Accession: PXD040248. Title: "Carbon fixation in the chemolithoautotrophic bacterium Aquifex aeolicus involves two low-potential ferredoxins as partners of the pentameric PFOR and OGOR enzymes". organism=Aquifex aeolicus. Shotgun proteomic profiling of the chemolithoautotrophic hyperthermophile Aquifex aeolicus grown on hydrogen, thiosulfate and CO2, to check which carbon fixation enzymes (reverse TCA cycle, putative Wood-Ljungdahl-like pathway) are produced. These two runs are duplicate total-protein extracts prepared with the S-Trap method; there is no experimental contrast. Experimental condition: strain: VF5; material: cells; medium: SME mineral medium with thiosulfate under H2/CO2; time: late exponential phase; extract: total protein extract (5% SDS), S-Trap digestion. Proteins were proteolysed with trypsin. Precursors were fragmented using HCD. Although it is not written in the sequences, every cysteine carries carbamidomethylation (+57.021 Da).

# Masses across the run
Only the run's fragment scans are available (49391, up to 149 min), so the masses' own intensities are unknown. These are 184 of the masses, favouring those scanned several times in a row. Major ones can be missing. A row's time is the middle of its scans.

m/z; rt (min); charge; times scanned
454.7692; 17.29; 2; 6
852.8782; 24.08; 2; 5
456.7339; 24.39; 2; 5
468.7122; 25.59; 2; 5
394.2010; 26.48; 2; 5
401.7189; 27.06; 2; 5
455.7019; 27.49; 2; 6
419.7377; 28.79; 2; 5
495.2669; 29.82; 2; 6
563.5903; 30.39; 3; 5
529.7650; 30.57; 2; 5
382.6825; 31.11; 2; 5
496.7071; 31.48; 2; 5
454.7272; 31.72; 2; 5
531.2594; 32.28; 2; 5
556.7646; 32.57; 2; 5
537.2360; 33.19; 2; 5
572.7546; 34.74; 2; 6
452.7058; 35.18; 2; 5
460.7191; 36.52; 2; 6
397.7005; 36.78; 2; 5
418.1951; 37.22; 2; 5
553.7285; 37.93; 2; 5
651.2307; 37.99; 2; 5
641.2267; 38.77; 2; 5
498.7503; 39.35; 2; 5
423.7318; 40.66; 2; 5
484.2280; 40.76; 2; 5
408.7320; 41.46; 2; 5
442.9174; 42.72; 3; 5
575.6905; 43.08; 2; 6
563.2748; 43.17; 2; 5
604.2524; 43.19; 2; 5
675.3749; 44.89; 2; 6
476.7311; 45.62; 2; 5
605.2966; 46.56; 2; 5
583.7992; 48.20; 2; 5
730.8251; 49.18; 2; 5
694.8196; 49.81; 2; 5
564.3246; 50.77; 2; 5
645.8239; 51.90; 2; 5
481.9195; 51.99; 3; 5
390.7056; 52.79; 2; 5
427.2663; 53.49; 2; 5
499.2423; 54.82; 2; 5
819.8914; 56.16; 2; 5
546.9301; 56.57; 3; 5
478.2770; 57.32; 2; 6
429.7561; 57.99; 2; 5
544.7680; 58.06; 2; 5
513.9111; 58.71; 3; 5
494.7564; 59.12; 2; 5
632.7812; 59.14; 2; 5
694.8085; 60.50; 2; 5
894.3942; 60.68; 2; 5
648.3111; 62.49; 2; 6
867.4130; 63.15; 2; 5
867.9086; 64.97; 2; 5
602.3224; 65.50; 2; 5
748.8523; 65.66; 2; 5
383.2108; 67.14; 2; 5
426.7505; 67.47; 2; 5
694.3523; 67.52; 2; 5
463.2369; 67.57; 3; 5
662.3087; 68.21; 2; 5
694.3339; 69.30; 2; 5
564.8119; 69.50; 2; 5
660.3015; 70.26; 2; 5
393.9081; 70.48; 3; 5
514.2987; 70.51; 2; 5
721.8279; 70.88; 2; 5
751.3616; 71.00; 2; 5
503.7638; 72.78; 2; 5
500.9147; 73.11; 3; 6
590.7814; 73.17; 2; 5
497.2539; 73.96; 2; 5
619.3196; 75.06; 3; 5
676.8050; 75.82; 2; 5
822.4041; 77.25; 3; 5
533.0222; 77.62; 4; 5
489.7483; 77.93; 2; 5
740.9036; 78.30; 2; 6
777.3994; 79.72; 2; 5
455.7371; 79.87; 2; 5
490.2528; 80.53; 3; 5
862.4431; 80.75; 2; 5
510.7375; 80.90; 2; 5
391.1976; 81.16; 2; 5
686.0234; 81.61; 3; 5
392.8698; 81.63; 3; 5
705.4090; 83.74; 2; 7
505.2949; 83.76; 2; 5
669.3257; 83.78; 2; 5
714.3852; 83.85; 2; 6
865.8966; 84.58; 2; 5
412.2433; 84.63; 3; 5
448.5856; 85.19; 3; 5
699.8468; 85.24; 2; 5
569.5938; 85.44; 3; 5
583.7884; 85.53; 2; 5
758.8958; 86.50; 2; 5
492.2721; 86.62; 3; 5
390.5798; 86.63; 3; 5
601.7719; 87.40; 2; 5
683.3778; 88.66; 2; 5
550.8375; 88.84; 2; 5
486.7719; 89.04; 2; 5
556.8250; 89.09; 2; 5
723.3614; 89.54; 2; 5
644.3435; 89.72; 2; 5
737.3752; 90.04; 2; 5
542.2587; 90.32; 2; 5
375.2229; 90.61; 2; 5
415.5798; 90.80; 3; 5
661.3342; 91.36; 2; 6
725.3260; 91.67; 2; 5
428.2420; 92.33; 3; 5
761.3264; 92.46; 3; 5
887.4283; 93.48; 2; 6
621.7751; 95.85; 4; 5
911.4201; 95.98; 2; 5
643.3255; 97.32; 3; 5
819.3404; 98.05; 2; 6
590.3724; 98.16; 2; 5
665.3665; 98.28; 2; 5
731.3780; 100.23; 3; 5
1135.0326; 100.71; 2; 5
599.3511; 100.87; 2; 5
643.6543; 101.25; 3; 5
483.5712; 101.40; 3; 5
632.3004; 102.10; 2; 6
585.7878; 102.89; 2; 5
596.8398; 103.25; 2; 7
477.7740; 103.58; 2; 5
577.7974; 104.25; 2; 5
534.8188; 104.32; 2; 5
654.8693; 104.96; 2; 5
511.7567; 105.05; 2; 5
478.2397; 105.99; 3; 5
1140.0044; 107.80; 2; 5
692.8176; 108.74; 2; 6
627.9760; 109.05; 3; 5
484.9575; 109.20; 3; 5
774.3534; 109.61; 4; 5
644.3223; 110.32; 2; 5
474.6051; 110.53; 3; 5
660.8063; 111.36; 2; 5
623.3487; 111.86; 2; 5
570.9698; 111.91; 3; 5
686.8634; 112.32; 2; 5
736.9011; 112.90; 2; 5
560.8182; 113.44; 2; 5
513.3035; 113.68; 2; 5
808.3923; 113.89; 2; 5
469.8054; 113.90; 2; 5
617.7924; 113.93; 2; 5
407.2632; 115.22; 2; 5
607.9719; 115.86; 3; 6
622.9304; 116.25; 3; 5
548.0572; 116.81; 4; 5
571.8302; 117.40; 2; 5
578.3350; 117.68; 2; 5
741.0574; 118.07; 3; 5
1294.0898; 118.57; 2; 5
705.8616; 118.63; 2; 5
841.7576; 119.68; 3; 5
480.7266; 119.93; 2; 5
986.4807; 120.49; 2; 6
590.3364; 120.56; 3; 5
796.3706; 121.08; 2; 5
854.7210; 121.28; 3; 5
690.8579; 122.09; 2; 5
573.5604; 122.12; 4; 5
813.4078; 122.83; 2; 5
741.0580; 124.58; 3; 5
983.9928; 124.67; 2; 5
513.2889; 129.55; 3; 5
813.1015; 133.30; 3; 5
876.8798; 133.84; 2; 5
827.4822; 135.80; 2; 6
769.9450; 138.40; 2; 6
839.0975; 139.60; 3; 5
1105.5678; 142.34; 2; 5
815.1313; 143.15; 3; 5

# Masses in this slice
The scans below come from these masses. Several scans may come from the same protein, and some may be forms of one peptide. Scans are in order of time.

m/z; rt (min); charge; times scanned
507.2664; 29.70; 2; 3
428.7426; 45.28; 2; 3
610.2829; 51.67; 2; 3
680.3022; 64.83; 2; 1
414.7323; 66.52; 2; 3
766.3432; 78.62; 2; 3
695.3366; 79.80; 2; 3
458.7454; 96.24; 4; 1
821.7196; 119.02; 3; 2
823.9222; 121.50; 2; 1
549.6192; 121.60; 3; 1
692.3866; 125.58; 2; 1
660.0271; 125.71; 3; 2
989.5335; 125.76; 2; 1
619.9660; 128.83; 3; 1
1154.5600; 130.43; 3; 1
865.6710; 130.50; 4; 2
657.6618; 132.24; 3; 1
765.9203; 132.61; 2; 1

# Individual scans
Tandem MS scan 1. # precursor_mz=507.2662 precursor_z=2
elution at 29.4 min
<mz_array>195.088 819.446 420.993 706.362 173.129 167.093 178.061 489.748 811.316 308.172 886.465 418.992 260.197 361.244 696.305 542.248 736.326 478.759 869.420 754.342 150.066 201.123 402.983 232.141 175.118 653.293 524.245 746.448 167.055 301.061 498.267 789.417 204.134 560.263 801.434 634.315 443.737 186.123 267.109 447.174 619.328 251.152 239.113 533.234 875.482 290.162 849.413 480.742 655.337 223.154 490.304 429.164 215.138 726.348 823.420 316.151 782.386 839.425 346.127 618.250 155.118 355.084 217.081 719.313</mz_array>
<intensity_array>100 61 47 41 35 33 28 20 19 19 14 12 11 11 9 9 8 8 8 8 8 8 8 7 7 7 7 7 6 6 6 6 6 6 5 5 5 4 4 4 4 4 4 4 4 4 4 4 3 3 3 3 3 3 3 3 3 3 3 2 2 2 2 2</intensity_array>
Best candidate: GHLSEETLK
P(correct): 0.99
Assigned peaks: a2+ at 167.093, LS-CO internal at 173.129, b2+ at 195.088, LS internal at 201.123, TL internal at 215.138, SE internal at 217.081, HL-CO internal at 223.154, HL internal at 251.152, y2+ at 260.197, b3-H2O+ at 290.162, b3+ at 308.172, SEE internal at 346.127, y3+ at 361.244, SEET internal at 447.174, y8++ at 478.759, precursor-H2O++ at 498.267, b5+ at 524.245, y5+ at 619.328, b6+ at 653.293, y6+ at 706.362, b7-H2O+ at 736.326, b7+ at 754.342, y7-H2O+ at 801.434, y7+ at 819.446, b8-H2O+ at 849.413

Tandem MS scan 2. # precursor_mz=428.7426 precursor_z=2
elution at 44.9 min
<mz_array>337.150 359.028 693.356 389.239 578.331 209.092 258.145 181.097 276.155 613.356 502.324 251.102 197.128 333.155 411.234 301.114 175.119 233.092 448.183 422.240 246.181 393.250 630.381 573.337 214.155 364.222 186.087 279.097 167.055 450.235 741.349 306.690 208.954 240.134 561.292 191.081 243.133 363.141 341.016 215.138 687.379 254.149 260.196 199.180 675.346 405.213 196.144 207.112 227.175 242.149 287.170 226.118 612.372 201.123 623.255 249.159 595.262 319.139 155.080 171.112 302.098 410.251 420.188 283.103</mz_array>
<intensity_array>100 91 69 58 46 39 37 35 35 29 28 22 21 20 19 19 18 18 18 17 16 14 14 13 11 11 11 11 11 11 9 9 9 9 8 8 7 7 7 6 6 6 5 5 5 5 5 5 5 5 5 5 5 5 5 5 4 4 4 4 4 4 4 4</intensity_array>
Best candidate: EPQILEK
P(correct): 0.99
Assigned peaks: IL-CO internal at 199.180, b2-H2O+ at 209.092, QI-CO internal at 214.155, LE-CO internal at 215.138, PQ internal at 226.118, IL internal at 227.175, QI internal at 242.149, LE internal at 243.133, y2-H2O+ at 258.145, y2+ at 276.155, y5-H2O++ at 306.690, b3-H2O+ at 337.150, y6++ at 364.222, y3+ at 389.239, b4-H2O+ at 450.235, y4+ at 502.324, y5-H2O+ at 612.372, y5-NH3+ at 613.356, y5+ at 630.381

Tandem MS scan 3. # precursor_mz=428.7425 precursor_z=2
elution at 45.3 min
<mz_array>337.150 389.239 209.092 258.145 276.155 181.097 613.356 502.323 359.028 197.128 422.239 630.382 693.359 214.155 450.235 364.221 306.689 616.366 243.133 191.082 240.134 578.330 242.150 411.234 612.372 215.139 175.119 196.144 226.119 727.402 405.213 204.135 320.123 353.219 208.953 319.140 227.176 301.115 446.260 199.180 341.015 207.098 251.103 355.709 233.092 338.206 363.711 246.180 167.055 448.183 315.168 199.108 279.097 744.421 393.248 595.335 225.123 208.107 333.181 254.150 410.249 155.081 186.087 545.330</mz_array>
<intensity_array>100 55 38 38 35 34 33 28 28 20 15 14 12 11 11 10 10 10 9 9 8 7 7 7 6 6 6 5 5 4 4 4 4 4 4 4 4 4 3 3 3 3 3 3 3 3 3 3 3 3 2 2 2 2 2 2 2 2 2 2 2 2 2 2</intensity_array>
The same precursor as scan 2 and at about the same time. Recurring here: scan 2's y2+, y3+, y4+, y5+ and y6++.
Best candidate: EPQILEK
P(correct): 0.98
Assigned peaks: a2+ at 199.108, IL-CO internal at 199.180, b2-H2O+ at 209.092, QI-CO internal at 214.155, LE-CO internal at 215.139, LE-H2O internal at 225.123, PQ internal at 226.119, IL internal at 227.176, QI internal at 242.150, LE internal at 243.133, y2-H2O+ at 258.145, y2+ at 276.155, y5-H2O++ at 306.689, b3-H2O+ at 337.150, y6-NH3++ at 355.709, y6++ at 364.221, y3+ at 389.239, b4-H2O+ at 450.235, y4+ at 502.323, y5-H2O+ at 612.372, y5-NH3+ at 613.356, y5+ at 630.382

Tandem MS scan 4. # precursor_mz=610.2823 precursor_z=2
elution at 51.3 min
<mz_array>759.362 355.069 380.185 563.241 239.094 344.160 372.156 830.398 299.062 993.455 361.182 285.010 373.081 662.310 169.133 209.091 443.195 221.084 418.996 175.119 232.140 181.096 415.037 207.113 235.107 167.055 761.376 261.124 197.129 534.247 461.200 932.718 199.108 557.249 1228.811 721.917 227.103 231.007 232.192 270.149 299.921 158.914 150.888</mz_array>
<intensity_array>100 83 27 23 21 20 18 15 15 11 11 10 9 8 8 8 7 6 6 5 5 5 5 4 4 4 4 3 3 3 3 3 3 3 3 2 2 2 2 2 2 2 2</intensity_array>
Best candidate: EPYAPVSDEGR
P(correct): 0.99
Assigned peaks: PV-CO internal at 169.133, y1+ at 175.119, PV internal at 197.129, a2+ at 199.108, YA-CO internal at 207.113, b2-H2O+ at 209.091, b2+ at 227.103, y2+ at 232.140, YA internal at 235.107, PY internal at 261.124, y3-NH3+ at 344.160, y3+ at 361.182, b3-H2O+ at 372.156, y7++ at 380.185, b4-H2O+ at 443.195, b4+ at 461.200, y5+ at 563.241, y6+ at 662.310, y7+ at 759.362, y8+ at 830.398, y9+ at 993.455

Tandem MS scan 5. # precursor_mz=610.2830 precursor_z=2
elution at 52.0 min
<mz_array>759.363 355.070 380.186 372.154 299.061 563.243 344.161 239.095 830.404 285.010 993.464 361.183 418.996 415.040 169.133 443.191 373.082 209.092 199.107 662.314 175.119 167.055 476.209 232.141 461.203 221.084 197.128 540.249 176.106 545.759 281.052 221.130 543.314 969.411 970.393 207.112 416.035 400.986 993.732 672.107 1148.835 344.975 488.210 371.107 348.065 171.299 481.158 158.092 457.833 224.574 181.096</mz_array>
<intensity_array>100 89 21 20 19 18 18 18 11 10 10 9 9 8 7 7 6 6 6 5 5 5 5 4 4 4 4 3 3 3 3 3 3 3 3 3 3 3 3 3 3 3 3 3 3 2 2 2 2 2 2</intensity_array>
The same precursor as scan 4. Shared peaks include that scan's y2+, y3+, y5+, y6+, y7+, y7++, y8+ and y9+.
Best candidate: EPYAPVSDEGR
P(correct): 0.99
Assigned peaks: y1-NH3+ at 158.092, PV-CO internal at 169.133, y1+ at 175.119, PV internal at 197.128, a2+ at 199.107, b2-H2O+ at 209.092, y2+ at 232.141, y3+ at 361.183, b3-H2O+ at 372.154, y7++ at 380.186, b4-H2O+ at 443.191, b4+ at 461.203, y4+ at 476.209, b5-H2O+ at 540.249, y10++ at 545.759, y5+ at 563.243, y6+ at 662.314, y7+ at 759.363, y8+ at 830.404, y9+ at 993.464

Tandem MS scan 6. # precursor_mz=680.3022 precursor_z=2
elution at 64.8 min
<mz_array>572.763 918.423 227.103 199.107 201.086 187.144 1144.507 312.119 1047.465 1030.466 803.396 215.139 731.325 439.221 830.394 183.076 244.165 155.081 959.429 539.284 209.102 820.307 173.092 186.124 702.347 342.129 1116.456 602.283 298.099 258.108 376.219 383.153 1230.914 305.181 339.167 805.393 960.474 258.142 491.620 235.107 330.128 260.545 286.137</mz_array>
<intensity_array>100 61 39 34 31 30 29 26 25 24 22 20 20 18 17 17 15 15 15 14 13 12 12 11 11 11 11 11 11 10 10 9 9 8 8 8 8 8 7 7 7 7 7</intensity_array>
Best candidate: EAEAEVEYYEK
P(correct): 0.99
Assigned peaks: a2+ at 173.092, b2-H2O+ at 183.076, b2+ at 201.086, y2-H2O+ at 258.142, b3-H2O+ at 312.119, b3+ at 330.128, b4-H2O+ at 383.153, y3+ at 439.221, y4+ at 602.283, y5+ at 731.325, y6+ at 830.394, y7+ at 959.429, y8+ at 1030.466

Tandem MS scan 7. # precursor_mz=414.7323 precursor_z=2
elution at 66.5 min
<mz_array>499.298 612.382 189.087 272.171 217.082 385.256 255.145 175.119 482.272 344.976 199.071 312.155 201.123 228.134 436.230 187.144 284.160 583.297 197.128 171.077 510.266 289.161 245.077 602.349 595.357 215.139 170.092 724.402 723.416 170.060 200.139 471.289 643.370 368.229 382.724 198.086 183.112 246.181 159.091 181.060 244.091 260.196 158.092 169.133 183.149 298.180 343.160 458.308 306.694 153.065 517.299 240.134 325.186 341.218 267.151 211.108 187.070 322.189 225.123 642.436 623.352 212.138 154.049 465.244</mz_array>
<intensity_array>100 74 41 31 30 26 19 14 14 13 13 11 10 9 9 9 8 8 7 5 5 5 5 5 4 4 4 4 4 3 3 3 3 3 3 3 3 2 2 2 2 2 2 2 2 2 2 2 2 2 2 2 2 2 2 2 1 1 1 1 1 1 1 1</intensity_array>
Best candidate: DTLNLPR
P(correct): 0.99
Assigned peaks: y1-NH3+ at 158.092, y1+ at 175.119, TL-CO internal at 187.144, a2+ at 189.087, TL-H2O internal at 197.128, b2-H2O+ at 199.071, LN-CO internal at 200.139, TL internal at 215.139, b2+ at 217.082, LN internal at 228.134, y2-NH3+ at 255.145, y2+ at 272.171, y5-NH3++ at 298.180, y5++ at 306.694, b3-H2O+ at 312.155, NLP internal at 325.186, LNL internal at 341.218, y3-NH3+ at 368.229, y3+ at 385.256, y4-NH3+ at 482.272, y4+ at 499.298, y5-NH3+ at 595.357, y5+ at 612.382

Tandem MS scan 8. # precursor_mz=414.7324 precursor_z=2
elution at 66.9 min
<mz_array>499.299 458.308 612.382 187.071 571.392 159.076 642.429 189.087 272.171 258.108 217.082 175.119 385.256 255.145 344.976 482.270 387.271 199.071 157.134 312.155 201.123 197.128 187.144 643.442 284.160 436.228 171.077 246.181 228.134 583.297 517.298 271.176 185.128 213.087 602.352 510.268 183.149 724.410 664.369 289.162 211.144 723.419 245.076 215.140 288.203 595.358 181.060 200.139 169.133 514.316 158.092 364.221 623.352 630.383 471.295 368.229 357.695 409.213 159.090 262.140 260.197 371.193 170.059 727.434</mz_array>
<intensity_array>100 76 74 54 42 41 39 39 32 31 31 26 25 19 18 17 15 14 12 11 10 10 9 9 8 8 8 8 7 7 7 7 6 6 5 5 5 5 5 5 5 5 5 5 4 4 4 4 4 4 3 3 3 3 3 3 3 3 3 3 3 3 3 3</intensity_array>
The same precursor as scan 7 and at about the same time. Recurring here: that scan's b2+, y1+, y2+, y3+, y4+ and y5+.
Best candidate: DTLNLPR
P(correct): 0.99
Assigned peaks: y1-NH3+ at 158.092, y1+ at 175.119, LP-CO internal at 183.149, TL-CO internal at 187.144, a2+ at 189.087, TL-H2O internal at 197.128, b2-H2O+ at 199.071, LN-CO internal at 200.139, LP internal at 211.144, TL internal at 215.140, b2+ at 217.082, LN internal at 228.134, y2-NH3+ at 255.145, y2+ at 272.171, b3-H2O+ at 312.155, y3-NH3+ at 368.229, y3+ at 385.256, y4-NH3+ at 482.270, y4+ at 499.299, y5-NH3+ at 595.358, y5+ at 612.382

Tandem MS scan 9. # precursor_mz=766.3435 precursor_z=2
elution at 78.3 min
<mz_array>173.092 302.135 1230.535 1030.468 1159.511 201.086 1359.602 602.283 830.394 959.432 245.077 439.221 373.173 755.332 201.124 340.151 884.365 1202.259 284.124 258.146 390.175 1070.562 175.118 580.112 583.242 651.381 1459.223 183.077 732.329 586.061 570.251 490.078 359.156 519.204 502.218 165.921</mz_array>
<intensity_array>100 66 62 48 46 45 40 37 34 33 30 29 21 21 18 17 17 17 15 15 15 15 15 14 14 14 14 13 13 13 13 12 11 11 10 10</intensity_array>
Relative to scan 6, the neutral mass is about 172.08 Da heavier. The peaks in common include that scan's y3+, y4+, y6+, y7+ and y8+. Moved by the same mass: scan 6's b2+ to 373.173 (b4+ here), b3+ to 502.218 (b5+ here).
Best candidate: TAEAEAEVEYYEK
P(correct): 0.99
Assigned peaks: b2+ at 173.092, AE-H2O internal at 183.077, AE internal at 201.086, y2-H2O+ at 258.146, b3-H2O+ at 284.124, b3+ at 302.135, b4+ at 373.173, y3+ at 439.221, b5+ at 502.218, y4+ at 602.283, y6+ at 830.394, y7+ at 959.432, y8+ at 1030.468, y9+ at 1159.511, y10+ at 1230.535, y11+ at 1359.602

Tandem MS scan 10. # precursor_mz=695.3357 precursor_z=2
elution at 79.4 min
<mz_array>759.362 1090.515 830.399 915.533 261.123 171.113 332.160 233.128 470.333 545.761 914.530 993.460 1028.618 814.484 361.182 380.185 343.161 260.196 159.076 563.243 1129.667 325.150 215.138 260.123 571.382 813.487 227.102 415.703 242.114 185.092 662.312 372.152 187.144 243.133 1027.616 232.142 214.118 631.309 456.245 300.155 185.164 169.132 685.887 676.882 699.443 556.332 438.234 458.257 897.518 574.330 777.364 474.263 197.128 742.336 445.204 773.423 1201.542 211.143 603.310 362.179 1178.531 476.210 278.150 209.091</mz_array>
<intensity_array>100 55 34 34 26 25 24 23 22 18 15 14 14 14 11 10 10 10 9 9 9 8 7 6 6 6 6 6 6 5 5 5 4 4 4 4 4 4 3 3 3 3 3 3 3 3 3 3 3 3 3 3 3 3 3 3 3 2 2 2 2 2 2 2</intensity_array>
Against scan 5, the neutral mass is about 170.11 Da heavier. Shared peaks include scan 5's y4+, y5+, y6+, y7+, y7++, y8+, y9+ and y10++. Moved by the same mass: that scan's b4+ to 631.309 (b6+ here).
Best candidate: GLEPYAPVSDEGR
P(correct): 0.99
Assigned peaks: PV-CO internal at 169.132, b2+ at 171.113, PV internal at 197.128, EP-H2O internal at 209.091, LE-CO internal at 215.138, EP internal at 227.102, y2+ at 232.142, PY-CO internal at 233.128, LE internal at 243.133, PY internal at 261.123, b3+ at 300.155, PYA internal at 332.160, y3+ at 361.182, y7++ at 380.185, y8++ at 415.703, y4+ at 476.210, y10++ at 545.761, y5+ at 563.243, a6+ at 603.310, b6+ at 631.309, y6+ at 662.312, y7-NH3+ at 742.336, y7+ at 759.362, y8+ at 830.399, y9+ at 993.460, y10+ at 1090.515, y11-H2O+ at 1201.542

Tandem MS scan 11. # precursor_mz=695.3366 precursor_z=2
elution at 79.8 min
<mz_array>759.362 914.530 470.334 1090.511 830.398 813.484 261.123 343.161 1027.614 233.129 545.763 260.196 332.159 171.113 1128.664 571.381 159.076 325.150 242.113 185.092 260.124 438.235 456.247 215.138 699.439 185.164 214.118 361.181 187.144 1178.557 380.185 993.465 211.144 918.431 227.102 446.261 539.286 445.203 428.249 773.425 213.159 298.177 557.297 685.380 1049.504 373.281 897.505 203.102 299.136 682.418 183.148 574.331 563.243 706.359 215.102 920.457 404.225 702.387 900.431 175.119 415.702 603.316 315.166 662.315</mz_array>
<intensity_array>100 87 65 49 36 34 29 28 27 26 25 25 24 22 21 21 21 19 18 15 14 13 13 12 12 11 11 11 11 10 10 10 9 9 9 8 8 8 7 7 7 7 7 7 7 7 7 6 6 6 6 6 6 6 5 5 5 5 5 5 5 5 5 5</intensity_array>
Same precursor as scan 10 and at about the same time. Shared peaks include that scan's y6+, y7+, y7++, y8+, y8++, y9+, y10+ and y10++.
Best candidate: GLEPYAPVSDEGR
P(correct): 0.99
Assigned peaks: b2+ at 171.113, y1+ at 175.119, PYA internal at 332.159, y3+ at 361.181, y7++ at 380.185, y8++ at 415.702, y10++ at 545.763, y5+ at 563.243, y6+ at 662.315, y7+ at 759.362, y8+ at 830.398, y9+ at 993.465, y10+ at 1090.511

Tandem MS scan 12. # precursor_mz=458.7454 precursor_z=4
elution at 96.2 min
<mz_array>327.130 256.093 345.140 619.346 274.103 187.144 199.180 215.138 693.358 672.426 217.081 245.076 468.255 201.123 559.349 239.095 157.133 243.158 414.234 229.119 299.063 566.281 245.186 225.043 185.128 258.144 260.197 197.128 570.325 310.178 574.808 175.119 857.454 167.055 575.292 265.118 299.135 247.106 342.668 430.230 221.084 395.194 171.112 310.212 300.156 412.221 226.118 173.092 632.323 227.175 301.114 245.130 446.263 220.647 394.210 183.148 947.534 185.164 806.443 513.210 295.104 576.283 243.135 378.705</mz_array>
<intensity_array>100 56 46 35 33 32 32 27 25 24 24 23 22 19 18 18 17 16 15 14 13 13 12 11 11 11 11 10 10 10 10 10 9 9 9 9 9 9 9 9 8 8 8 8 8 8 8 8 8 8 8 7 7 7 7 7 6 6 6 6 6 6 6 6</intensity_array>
Best candidate: GKDLVGLEYTHPFVEK
P(correct): 0.90
Assigned peaks: y2-H2O+ at 258.144, y5++ at 310.178, y6++ at 378.705, b4+ at 414.234, y9-H2O++ at 566.281, b6+ at 570.325, y9++ at 575.292, y5+ at 619.346, y7+ at 857.454

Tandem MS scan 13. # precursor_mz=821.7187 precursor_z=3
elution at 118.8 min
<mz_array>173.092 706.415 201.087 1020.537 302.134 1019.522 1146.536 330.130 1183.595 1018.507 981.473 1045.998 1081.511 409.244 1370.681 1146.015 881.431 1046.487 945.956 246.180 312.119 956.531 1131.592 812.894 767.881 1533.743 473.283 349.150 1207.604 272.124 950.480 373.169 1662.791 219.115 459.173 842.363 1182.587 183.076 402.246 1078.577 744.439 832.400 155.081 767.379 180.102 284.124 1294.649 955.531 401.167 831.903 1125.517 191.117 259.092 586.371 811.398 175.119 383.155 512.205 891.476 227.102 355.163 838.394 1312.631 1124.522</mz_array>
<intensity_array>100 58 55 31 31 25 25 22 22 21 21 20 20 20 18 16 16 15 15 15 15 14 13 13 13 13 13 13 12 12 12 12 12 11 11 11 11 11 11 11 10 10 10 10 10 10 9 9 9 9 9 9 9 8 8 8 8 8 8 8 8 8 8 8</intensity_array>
Against scan 9, the neutral mass is about 931.46 Da heavier. The peaks in common include scan 9's b2+, b3+ and b4+. Moved by the same mass: that scan's y3+ to 1370.681 (y11+ here), y4+ to 1533.743 (y12+ here).
Best candidate: TAEAEAEVEYYEKEDPSIYVK
P(correct): 0.99
Assigned peaks: b2-H2O+ at 155.081, b2+ at 173.092, y2+ at 246.180, AEA internal at 272.124, b3-H2O+ at 284.124, b3+ at 302.134, b4-H2O+ at 355.163, b4+ at 373.169, AEAE internal at 401.167, y3+ at 409.244, y6+ at 706.415, y12++ at 767.379, y12++ 13C at 767.881, y13++ at 831.903, y13++ 13C at 832.400, y14++ at 881.431, y15++ at 945.956, y8+ at 950.480, y16++ at 981.473, y17++ at 1045.998, y9+ at 1078.577, y18++ at 1081.511, y10+ at 1207.604, y11+ at 1370.681, y12+ at 1533.743, y13+ at 1662.791
Apparently also in the isolation window: AEEEYGAM(+15.99)SAIAGAVR/2 at m/z 820.88, with y1+ at 175.119, b2+ at 201.087, b3+ at 330.130, y4+ at 402.246, b4+ at 459.173, y5+ at 473.283, y6+ at 586.371, y8+ at 744.439, y9+ at 891.476, y12+ at 1182.587

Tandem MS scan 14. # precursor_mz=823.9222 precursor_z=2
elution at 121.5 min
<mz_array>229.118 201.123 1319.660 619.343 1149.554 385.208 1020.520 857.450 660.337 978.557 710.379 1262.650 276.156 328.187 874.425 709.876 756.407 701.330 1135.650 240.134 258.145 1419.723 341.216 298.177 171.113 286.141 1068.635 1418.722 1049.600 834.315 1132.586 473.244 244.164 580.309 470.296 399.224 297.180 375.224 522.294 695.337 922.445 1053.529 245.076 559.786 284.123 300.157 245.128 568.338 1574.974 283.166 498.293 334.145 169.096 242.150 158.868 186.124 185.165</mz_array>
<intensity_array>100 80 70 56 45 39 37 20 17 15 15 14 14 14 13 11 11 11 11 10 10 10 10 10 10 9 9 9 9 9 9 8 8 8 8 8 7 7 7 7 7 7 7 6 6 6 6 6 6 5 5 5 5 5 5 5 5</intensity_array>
Against scan 12, this peptide measures about 185.12 Da lighter. The peaks in common include that scan's y5+ and y7+. Shifted by that mass: that scan's b4+ to 229.118 (b2+ here), b6+ to 385.208 (b4+ here).
Best candidate: DLVGLEYTHPFVEK
P(correct): 0.99
Assigned peaks: GL internal at 171.113, a2+ at 201.123, b2+ at 229.118, PF internal at 245.128, y2-H2O+ at 258.145, y2+ at 276.156, GLE internal at 300.157, b3+ at 328.187, y3+ at 375.224, b4+ at 385.208, VGLE internal at 399.224, a5+ at 470.296, b5+ at 498.293, y4+ at 522.294, y5+ at 619.343, y11++ at 660.337, y12++ at 709.876, y12++ 13C at 710.379, y6+ at 756.407, y7+ at 857.450, y8+ at 1020.520, y9+ at 1149.554, y10+ at 1262.650, y11+ at 1319.660, y12+ at 1418.722, y12+ 13C at 1419.723

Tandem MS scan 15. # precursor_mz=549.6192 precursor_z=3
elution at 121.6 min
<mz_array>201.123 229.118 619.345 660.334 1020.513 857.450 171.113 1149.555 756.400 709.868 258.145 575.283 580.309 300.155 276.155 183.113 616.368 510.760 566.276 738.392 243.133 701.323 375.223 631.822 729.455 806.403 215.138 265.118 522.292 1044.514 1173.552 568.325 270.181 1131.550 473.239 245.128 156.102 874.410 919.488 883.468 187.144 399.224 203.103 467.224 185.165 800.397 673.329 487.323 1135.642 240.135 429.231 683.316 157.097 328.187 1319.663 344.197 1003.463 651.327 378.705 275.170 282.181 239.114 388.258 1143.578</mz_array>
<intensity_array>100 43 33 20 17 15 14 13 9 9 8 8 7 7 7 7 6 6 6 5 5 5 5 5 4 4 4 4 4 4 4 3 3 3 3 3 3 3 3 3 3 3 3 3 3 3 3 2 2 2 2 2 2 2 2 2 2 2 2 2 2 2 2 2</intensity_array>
The same neutral mass as scan 14, at another charge and at about the same time. Recurring here: scan 14's y5+, y6+, y7+, y8+, y9+, y11+, y11++ and y12++.
Best candidate: DLVGLEYTHPFVEK
P(correct): 0.99
Assigned peaks: VG internal at 157.097, GL internal at 171.113, a2+ at 201.123, LE-CO internal at 215.138, b2+ at 229.118, TH internal at 239.114, LE internal at 243.133, PF internal at 245.128, y2-H2O+ at 258.145, YT internal at 265.118, LVG internal at 270.181, y2+ at 276.155, GLE internal at 300.155, b3+ at 328.187, PFV internal at 344.197, y3+ at 375.223, y6++ at 378.705, VGLE internal at 399.224, y7++ at 429.231, PFVE internal at 473.239, y8++ at 510.760, y4+ at 522.292, y9-H2O++ at 566.276, y9++ at 575.283, y5+ at 619.345, y10++ at 631.822, y11-H2O++ at 651.327, y11++ at 660.334, y12++ at 709.868, y6-H2O+ at 738.392, y6+ at 756.400, y7+ at 857.450, y8+ at 1020.513, y9-H2O+ at 1131.550, y9+ at 1149.555, y11+ at 1319.663

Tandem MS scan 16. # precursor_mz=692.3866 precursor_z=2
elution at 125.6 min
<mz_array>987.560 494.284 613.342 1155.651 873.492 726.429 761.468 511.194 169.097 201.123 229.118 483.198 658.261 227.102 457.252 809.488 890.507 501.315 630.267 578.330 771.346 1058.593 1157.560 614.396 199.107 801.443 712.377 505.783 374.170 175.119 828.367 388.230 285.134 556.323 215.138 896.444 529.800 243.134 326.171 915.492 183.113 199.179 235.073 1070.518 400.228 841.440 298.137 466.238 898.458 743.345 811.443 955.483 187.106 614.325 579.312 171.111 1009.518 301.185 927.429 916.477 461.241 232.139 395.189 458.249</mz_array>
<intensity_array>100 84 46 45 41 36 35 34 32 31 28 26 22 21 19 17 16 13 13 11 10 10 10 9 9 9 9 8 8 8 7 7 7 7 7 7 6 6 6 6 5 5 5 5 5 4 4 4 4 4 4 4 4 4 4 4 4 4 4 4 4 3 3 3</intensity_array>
Best candidate: VEPAPEFLINVR
P(correct): 0.99
Assigned peaks: PA internal at 169.097, y1+ at 175.119, EP-CO internal at 199.107, a2+ at 201.123, EP internal at 227.102, b2+ at 229.118, EPA internal at 298.137, b3+ at 326.171, PEF internal at 374.170, y3+ at 388.230, EPAP internal at 395.189, y8++ at 494.284, y4+ at 501.315, y9++ at 529.800, y10++ at 578.330, y5+ at 614.396, y6+ at 761.468, y7-NH3+ at 873.492, y7+ at 890.507, y8+ at 987.560, y9+ at 1058.593, y10+ at 1155.651

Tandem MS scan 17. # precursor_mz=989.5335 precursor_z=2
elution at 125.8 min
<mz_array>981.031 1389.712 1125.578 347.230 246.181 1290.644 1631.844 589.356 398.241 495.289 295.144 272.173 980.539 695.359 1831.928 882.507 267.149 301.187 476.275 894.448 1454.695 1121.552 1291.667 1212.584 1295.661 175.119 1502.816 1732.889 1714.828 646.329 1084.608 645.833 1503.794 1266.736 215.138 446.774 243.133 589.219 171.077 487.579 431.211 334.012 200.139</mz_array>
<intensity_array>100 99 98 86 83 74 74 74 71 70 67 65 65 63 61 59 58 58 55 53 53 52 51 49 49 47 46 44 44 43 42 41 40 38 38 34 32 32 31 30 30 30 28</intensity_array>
Best candidate: FFETVNRPEGLVLETVK
P(correct): 0.99
Assigned peaks: LE-CO internal at 215.138, LE internal at 243.133, y2+ at 246.181, a2+ at 267.149, b2+ at 295.144, y3+ at 347.230, y4+ at 476.275, y5+ at 589.356, b11++ at 645.833, b11++ 13C at 646.329, b12++ at 695.359, b7+ at 894.448, precursor-H2O++ at 980.539, precursor-NH3++ at 981.031, b11+ at 1290.644, b12+ at 1389.712, b13+ at 1502.816, b14+ at 1631.844, b15+ at 1732.889

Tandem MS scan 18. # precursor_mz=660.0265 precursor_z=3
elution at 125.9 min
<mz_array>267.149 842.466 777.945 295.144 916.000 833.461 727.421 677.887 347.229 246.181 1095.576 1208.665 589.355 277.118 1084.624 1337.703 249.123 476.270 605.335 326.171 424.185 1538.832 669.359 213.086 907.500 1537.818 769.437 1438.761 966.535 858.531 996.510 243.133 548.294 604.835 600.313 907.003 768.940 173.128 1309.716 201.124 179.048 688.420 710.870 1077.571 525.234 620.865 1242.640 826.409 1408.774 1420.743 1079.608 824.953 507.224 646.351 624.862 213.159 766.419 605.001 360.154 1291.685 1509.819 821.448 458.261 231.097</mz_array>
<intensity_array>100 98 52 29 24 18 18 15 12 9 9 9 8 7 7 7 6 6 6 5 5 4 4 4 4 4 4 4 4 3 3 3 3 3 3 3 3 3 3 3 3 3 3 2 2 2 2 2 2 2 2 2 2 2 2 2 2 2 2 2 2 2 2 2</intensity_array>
Same neutral mass as scan 17, at another charge and at about the same time. The peaks in common include scan 17's b2+, y2+, y3+, y4+ and y5+.
Best candidate: FFETVNRPEGLVLETVK
P(correct): 0.99
Assigned peaks: TV-CO internal at 173.128, TV internal at 201.124, ET-H2O internal at 213.086, LV internal at 213.159, ET internal at 231.097, LE internal at 243.133, y2+ at 246.181, FE-CO internal at 249.123, a2+ at 267.149, FE internal at 277.118, b2+ at 295.144, y3+ at 347.229, b3+ at 424.185, y4-H2O+ at 458.261, y4+ at 476.270, b4-H2O+ at 507.224, b4+ at 525.234, y5+ at 589.355, y11++ at 620.865, y12++ at 677.887, y6+ at 688.420, y13++ at 727.421, y14-H2O++ at 768.940, y14-NH3++ at 769.437, y14++ at 777.945, y15-H2O++ at 833.461, y15++ at 842.466, y8+ at 858.531, y16-H2O++ at 907.003, y16-H2O++ 13C at 907.500, y16++ at 916.000, y10+ at 1084.624

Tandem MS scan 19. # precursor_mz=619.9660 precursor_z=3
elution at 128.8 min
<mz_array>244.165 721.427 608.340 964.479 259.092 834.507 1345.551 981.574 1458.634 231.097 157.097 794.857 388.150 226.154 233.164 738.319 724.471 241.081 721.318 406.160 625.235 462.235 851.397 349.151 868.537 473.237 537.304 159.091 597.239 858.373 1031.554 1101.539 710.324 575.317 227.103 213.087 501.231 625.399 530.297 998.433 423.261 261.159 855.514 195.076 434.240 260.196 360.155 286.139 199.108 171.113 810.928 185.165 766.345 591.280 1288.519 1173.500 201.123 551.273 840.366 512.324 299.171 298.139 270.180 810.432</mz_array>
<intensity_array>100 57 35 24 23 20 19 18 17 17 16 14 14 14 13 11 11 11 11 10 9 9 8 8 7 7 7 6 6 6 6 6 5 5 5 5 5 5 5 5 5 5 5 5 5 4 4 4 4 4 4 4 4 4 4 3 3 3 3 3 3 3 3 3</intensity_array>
Best candidate: GVLGDWEHPYLTMDPK
P(correct): 0.90
Assigned peaks: b2+ at 157.097, immonium W at 159.091, y2-H2O+ at 226.154, y2+ at 244.165, b3+ at 270.180, LGD internal at 286.139, y9++ at 551.273, y5+ at 591.280, PYLTMD internal at 721.318, y12++ at 766.345, y13++ at 794.857, y14++ at 851.397, y8+ at 964.479, y9+ at 1101.539

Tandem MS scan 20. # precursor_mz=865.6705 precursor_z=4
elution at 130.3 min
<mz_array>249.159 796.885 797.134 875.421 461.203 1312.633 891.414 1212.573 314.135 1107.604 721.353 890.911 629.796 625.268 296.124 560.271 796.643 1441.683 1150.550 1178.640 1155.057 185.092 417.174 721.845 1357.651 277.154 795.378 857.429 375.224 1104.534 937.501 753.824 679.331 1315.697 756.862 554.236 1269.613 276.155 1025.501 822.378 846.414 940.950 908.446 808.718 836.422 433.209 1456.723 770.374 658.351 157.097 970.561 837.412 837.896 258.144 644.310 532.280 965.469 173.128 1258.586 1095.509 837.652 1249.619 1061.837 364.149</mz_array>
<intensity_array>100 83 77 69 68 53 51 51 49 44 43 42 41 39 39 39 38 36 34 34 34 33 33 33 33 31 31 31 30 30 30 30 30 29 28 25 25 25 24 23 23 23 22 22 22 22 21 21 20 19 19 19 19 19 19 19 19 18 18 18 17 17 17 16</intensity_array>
Best candidate: IYPSEFVSLDTGTGLVHMAPGHGQEDYVVGQR
P(correct): 0.99
Assigned peaks: a2+ at 249.159, b2+ at 277.154, PSE-H2O internal at 296.124, PSE internal at 314.135, SEF internal at 364.149, PSEF internal at 461.203, PSEFV internal at 560.271, y11++ at 644.310, y13++ at 721.353, y14++ at 756.862, y22+++ at 770.374, y23+++ at 808.718, y15++ at 822.378, b7+ at 836.422, y24+++ at 846.414, b25+++ at 875.421, y16++ at 890.911, y16++ 13C at 891.414, y26+++ at 908.446, y8+ at 965.469, y19++ at 1025.501, y30+++ at 1061.837, y21++ at 1104.534, y10+ at 1150.550, y22++ at 1155.057, y23++ at 1212.573, b25++ at 1312.633, y13+ at 1441.683

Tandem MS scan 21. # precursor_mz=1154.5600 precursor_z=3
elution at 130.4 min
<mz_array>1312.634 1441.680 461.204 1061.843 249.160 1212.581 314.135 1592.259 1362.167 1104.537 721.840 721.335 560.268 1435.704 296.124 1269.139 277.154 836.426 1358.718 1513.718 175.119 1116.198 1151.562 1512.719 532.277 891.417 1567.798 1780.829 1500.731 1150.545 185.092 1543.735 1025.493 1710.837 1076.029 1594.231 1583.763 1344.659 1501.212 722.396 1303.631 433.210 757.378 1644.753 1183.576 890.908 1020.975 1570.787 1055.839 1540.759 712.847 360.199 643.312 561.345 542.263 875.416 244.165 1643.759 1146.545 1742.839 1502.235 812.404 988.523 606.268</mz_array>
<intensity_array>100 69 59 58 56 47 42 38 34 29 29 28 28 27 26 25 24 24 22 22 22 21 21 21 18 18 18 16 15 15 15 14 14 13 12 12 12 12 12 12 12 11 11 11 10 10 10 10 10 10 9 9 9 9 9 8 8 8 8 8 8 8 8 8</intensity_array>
Best candidate: IYPSEFVSLDTGTGLVHMAPGHGQEDYVVGQR via the M+2 peak
P(correct): 0.99
Assigned peaks: y1+ at 175.119, PS internal at 185.092, a2+ at 249.160, b2+ at 277.154, PSE-H2O internal at 296.124, PSE internal at 314.135, y3+ at 360.199, PSEF internal at 461.204, PSEFV internal at 560.268, y13++ at 721.335, y13++ 13C at 721.840, b7+ at 836.426, y16++ at 890.908, y16++ 13C at 891.417, y19++ at 1025.493, y30+++ at 1061.843, y20++ at 1076.029, y21++ at 1104.537, y31+++ at 1116.198, b22-H2O++ at 1146.545, y10+ at 1150.545, b10+ at 1151.562, y23++ at 1212.581, b25-H2O++ at 1303.631, b25++ at 1312.634, y26++ at 1362.167, y27++ at 1435.704, y13+ at 1441.680, b28++ at 1501.212, y14+ at 1512.719, y14+ 13C at 1513.718, y29++ at 1543.735, y30-NH3++ at 1583.763, y30++ at 1592.259, y15+ at 1643.759, y15+ 13C at 1644.753, y16+ at 1780.829

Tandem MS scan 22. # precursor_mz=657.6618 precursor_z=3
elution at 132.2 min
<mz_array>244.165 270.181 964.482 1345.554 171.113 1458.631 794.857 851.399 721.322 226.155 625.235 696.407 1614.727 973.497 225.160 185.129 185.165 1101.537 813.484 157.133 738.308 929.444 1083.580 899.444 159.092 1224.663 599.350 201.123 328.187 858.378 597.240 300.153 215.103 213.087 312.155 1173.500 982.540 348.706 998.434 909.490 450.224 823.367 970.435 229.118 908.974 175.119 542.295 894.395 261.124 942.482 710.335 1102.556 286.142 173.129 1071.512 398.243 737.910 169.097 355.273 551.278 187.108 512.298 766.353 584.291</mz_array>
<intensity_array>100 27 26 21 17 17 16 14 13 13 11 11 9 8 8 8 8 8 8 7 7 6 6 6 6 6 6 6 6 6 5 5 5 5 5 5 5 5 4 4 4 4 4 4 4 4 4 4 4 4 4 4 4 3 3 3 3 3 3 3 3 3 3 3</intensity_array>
Against scan 19, this peptide measures about 113.09 Da heavier. Recurring here: scan 19's y2+, y8+, y9+, y9++, y12++, y13++ and y14++. Moved by the same mass: that scan's b2+ to 270.181 (b3+ here).
Best candidate: LGVLGDWEHPYLTMDPK
P(correct): 0.99
Assigned peaks: immonium W at 159.092, b2+ at 171.113, DP internal at 213.087, y2-H2O+ at 226.155, y2+ at 244.165, PY internal at 261.124, b3+ at 270.181, LGD internal at 286.142, y9++ at 551.278, PYLTMD internal at 721.322, y12++ at 766.353, y13++ at 794.857, y14++ at 851.399, y16++ at 929.444, y8+ at 964.482, y9+ at 1101.537
Apparently also in the isolation window: VDLALAVEADGVHIGKDDLPPEVVR/4 at m/z 657.61, with y1+ at 175.119, b2+ at 215.103, b3+ at 328.187, y5+ at 599.350, y6+ at 696.407, y11+ at 1224.663

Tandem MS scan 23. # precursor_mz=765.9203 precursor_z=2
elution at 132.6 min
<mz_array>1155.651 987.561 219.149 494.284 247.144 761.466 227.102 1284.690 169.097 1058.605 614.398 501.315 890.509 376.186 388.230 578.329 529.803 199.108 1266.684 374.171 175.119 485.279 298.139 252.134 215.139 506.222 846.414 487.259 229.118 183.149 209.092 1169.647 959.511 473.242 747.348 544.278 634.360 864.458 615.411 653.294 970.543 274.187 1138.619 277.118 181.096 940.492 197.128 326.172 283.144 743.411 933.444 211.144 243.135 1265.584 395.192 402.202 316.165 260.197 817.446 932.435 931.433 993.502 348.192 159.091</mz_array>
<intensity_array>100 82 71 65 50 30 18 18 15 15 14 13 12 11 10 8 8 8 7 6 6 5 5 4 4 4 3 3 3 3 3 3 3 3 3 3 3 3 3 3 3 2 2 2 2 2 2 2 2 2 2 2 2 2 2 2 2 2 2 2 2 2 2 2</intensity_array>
Relative to scan 16, this peptide measures about 147.07 Da heavier. Recurring here: scan 16's y6+, y7+, y8+, y8++, y9+, y9++, y10+ and y10++. Shifted by that mass: that scan's b2+ to 376.186 (b3+ here), b3+ to 473.242 (b4+ here).
Best candidate: FVEPAPEFLINVR
P(correct): 0.99
Assigned peaks: PA internal at 169.097, y1+ at 175.119, EP-CO internal at 199.108, EP-H2O internal at 209.092, a2+ at 219.149, EP internal at 227.102, VE internal at 229.118, b2+ at 247.144, y2+ at 274.187, EF internal at 277.118, EPA internal at 298.139, VEP internal at 326.172, a3+ at 348.192, PEF internal at 374.171, b3+ at 376.186, y3+ at 388.230, EPAP internal at 395.192, b4+ at 473.242, y8-H2O++ at 485.279, y8++ at 494.284, y4+ at 501.315, y9++ at 529.803, b5+ at 544.278, y10++ at 578.329, y5+ at 614.398, y6+ at 761.466, y7+ at 890.509, y8-NH3+ at 970.543, y8+ at 987.561, y9+ at 1058.605, y10-NH3+ at 1138.619, y10+ at 1155.651, y11-H2O+ at 1266.684, y11+ at 1284.690

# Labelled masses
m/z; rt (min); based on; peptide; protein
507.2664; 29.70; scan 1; GHLSEETLK; ileS
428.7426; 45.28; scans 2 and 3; EPQILEK; ileS
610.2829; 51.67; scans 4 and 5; EPYAPVSDEGR; ileS
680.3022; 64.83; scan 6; EAEAEVEYYEK; ileS
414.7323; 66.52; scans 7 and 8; DTLNLPR; ileS
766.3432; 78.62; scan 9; TAEAEAEVEYYEK; ileS
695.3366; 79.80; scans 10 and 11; GLEPYAPVSDEGR; ileS
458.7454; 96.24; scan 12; GKDLVGLEYTHPFVEK; ileS
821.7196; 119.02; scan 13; TAEAEAEVEYYEKEDPSIYVK; ileS
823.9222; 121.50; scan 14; DLVGLEYTHPFVEK; ileS
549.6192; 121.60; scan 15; DLVGLEYTHPFVEK; ileS
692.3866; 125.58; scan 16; VEPAPEFLINVR; ileS
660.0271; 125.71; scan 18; FFETVNRPEGLVLETVK; ileS
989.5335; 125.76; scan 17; FFETVNRPEGLVLETVK; ileS
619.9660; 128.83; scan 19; GVLGDWEHPYLTMDPK; ileS
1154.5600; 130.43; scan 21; IYPSEFVSLDTGTGLVHMAPGHGQEDYVVGQR via the M+2 peak; ileS
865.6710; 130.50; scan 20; IYPSEFVSLDTGTGLVHMAPGHGQEDYVVGQR; ileS
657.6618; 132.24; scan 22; LGVLGDWEHPYLTMDPK; ileS
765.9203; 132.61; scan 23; FVEPAPEFLINVR; ileS

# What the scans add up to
- Scans 1, 2, 3, 4, 5, 6, 7, 8, 9, 10, 11, 12, 13, 14, 15, 16, 17, 18, 19, 20, 21, 22 and 23: 16 peptides of Isoleucine--tRNA ligase (ileS, O66651). These scans cover residues 10-16, 29-35, 149-165, 198-218, 280-312, 317-325, 330-361 and 363-388 of its 956 residues.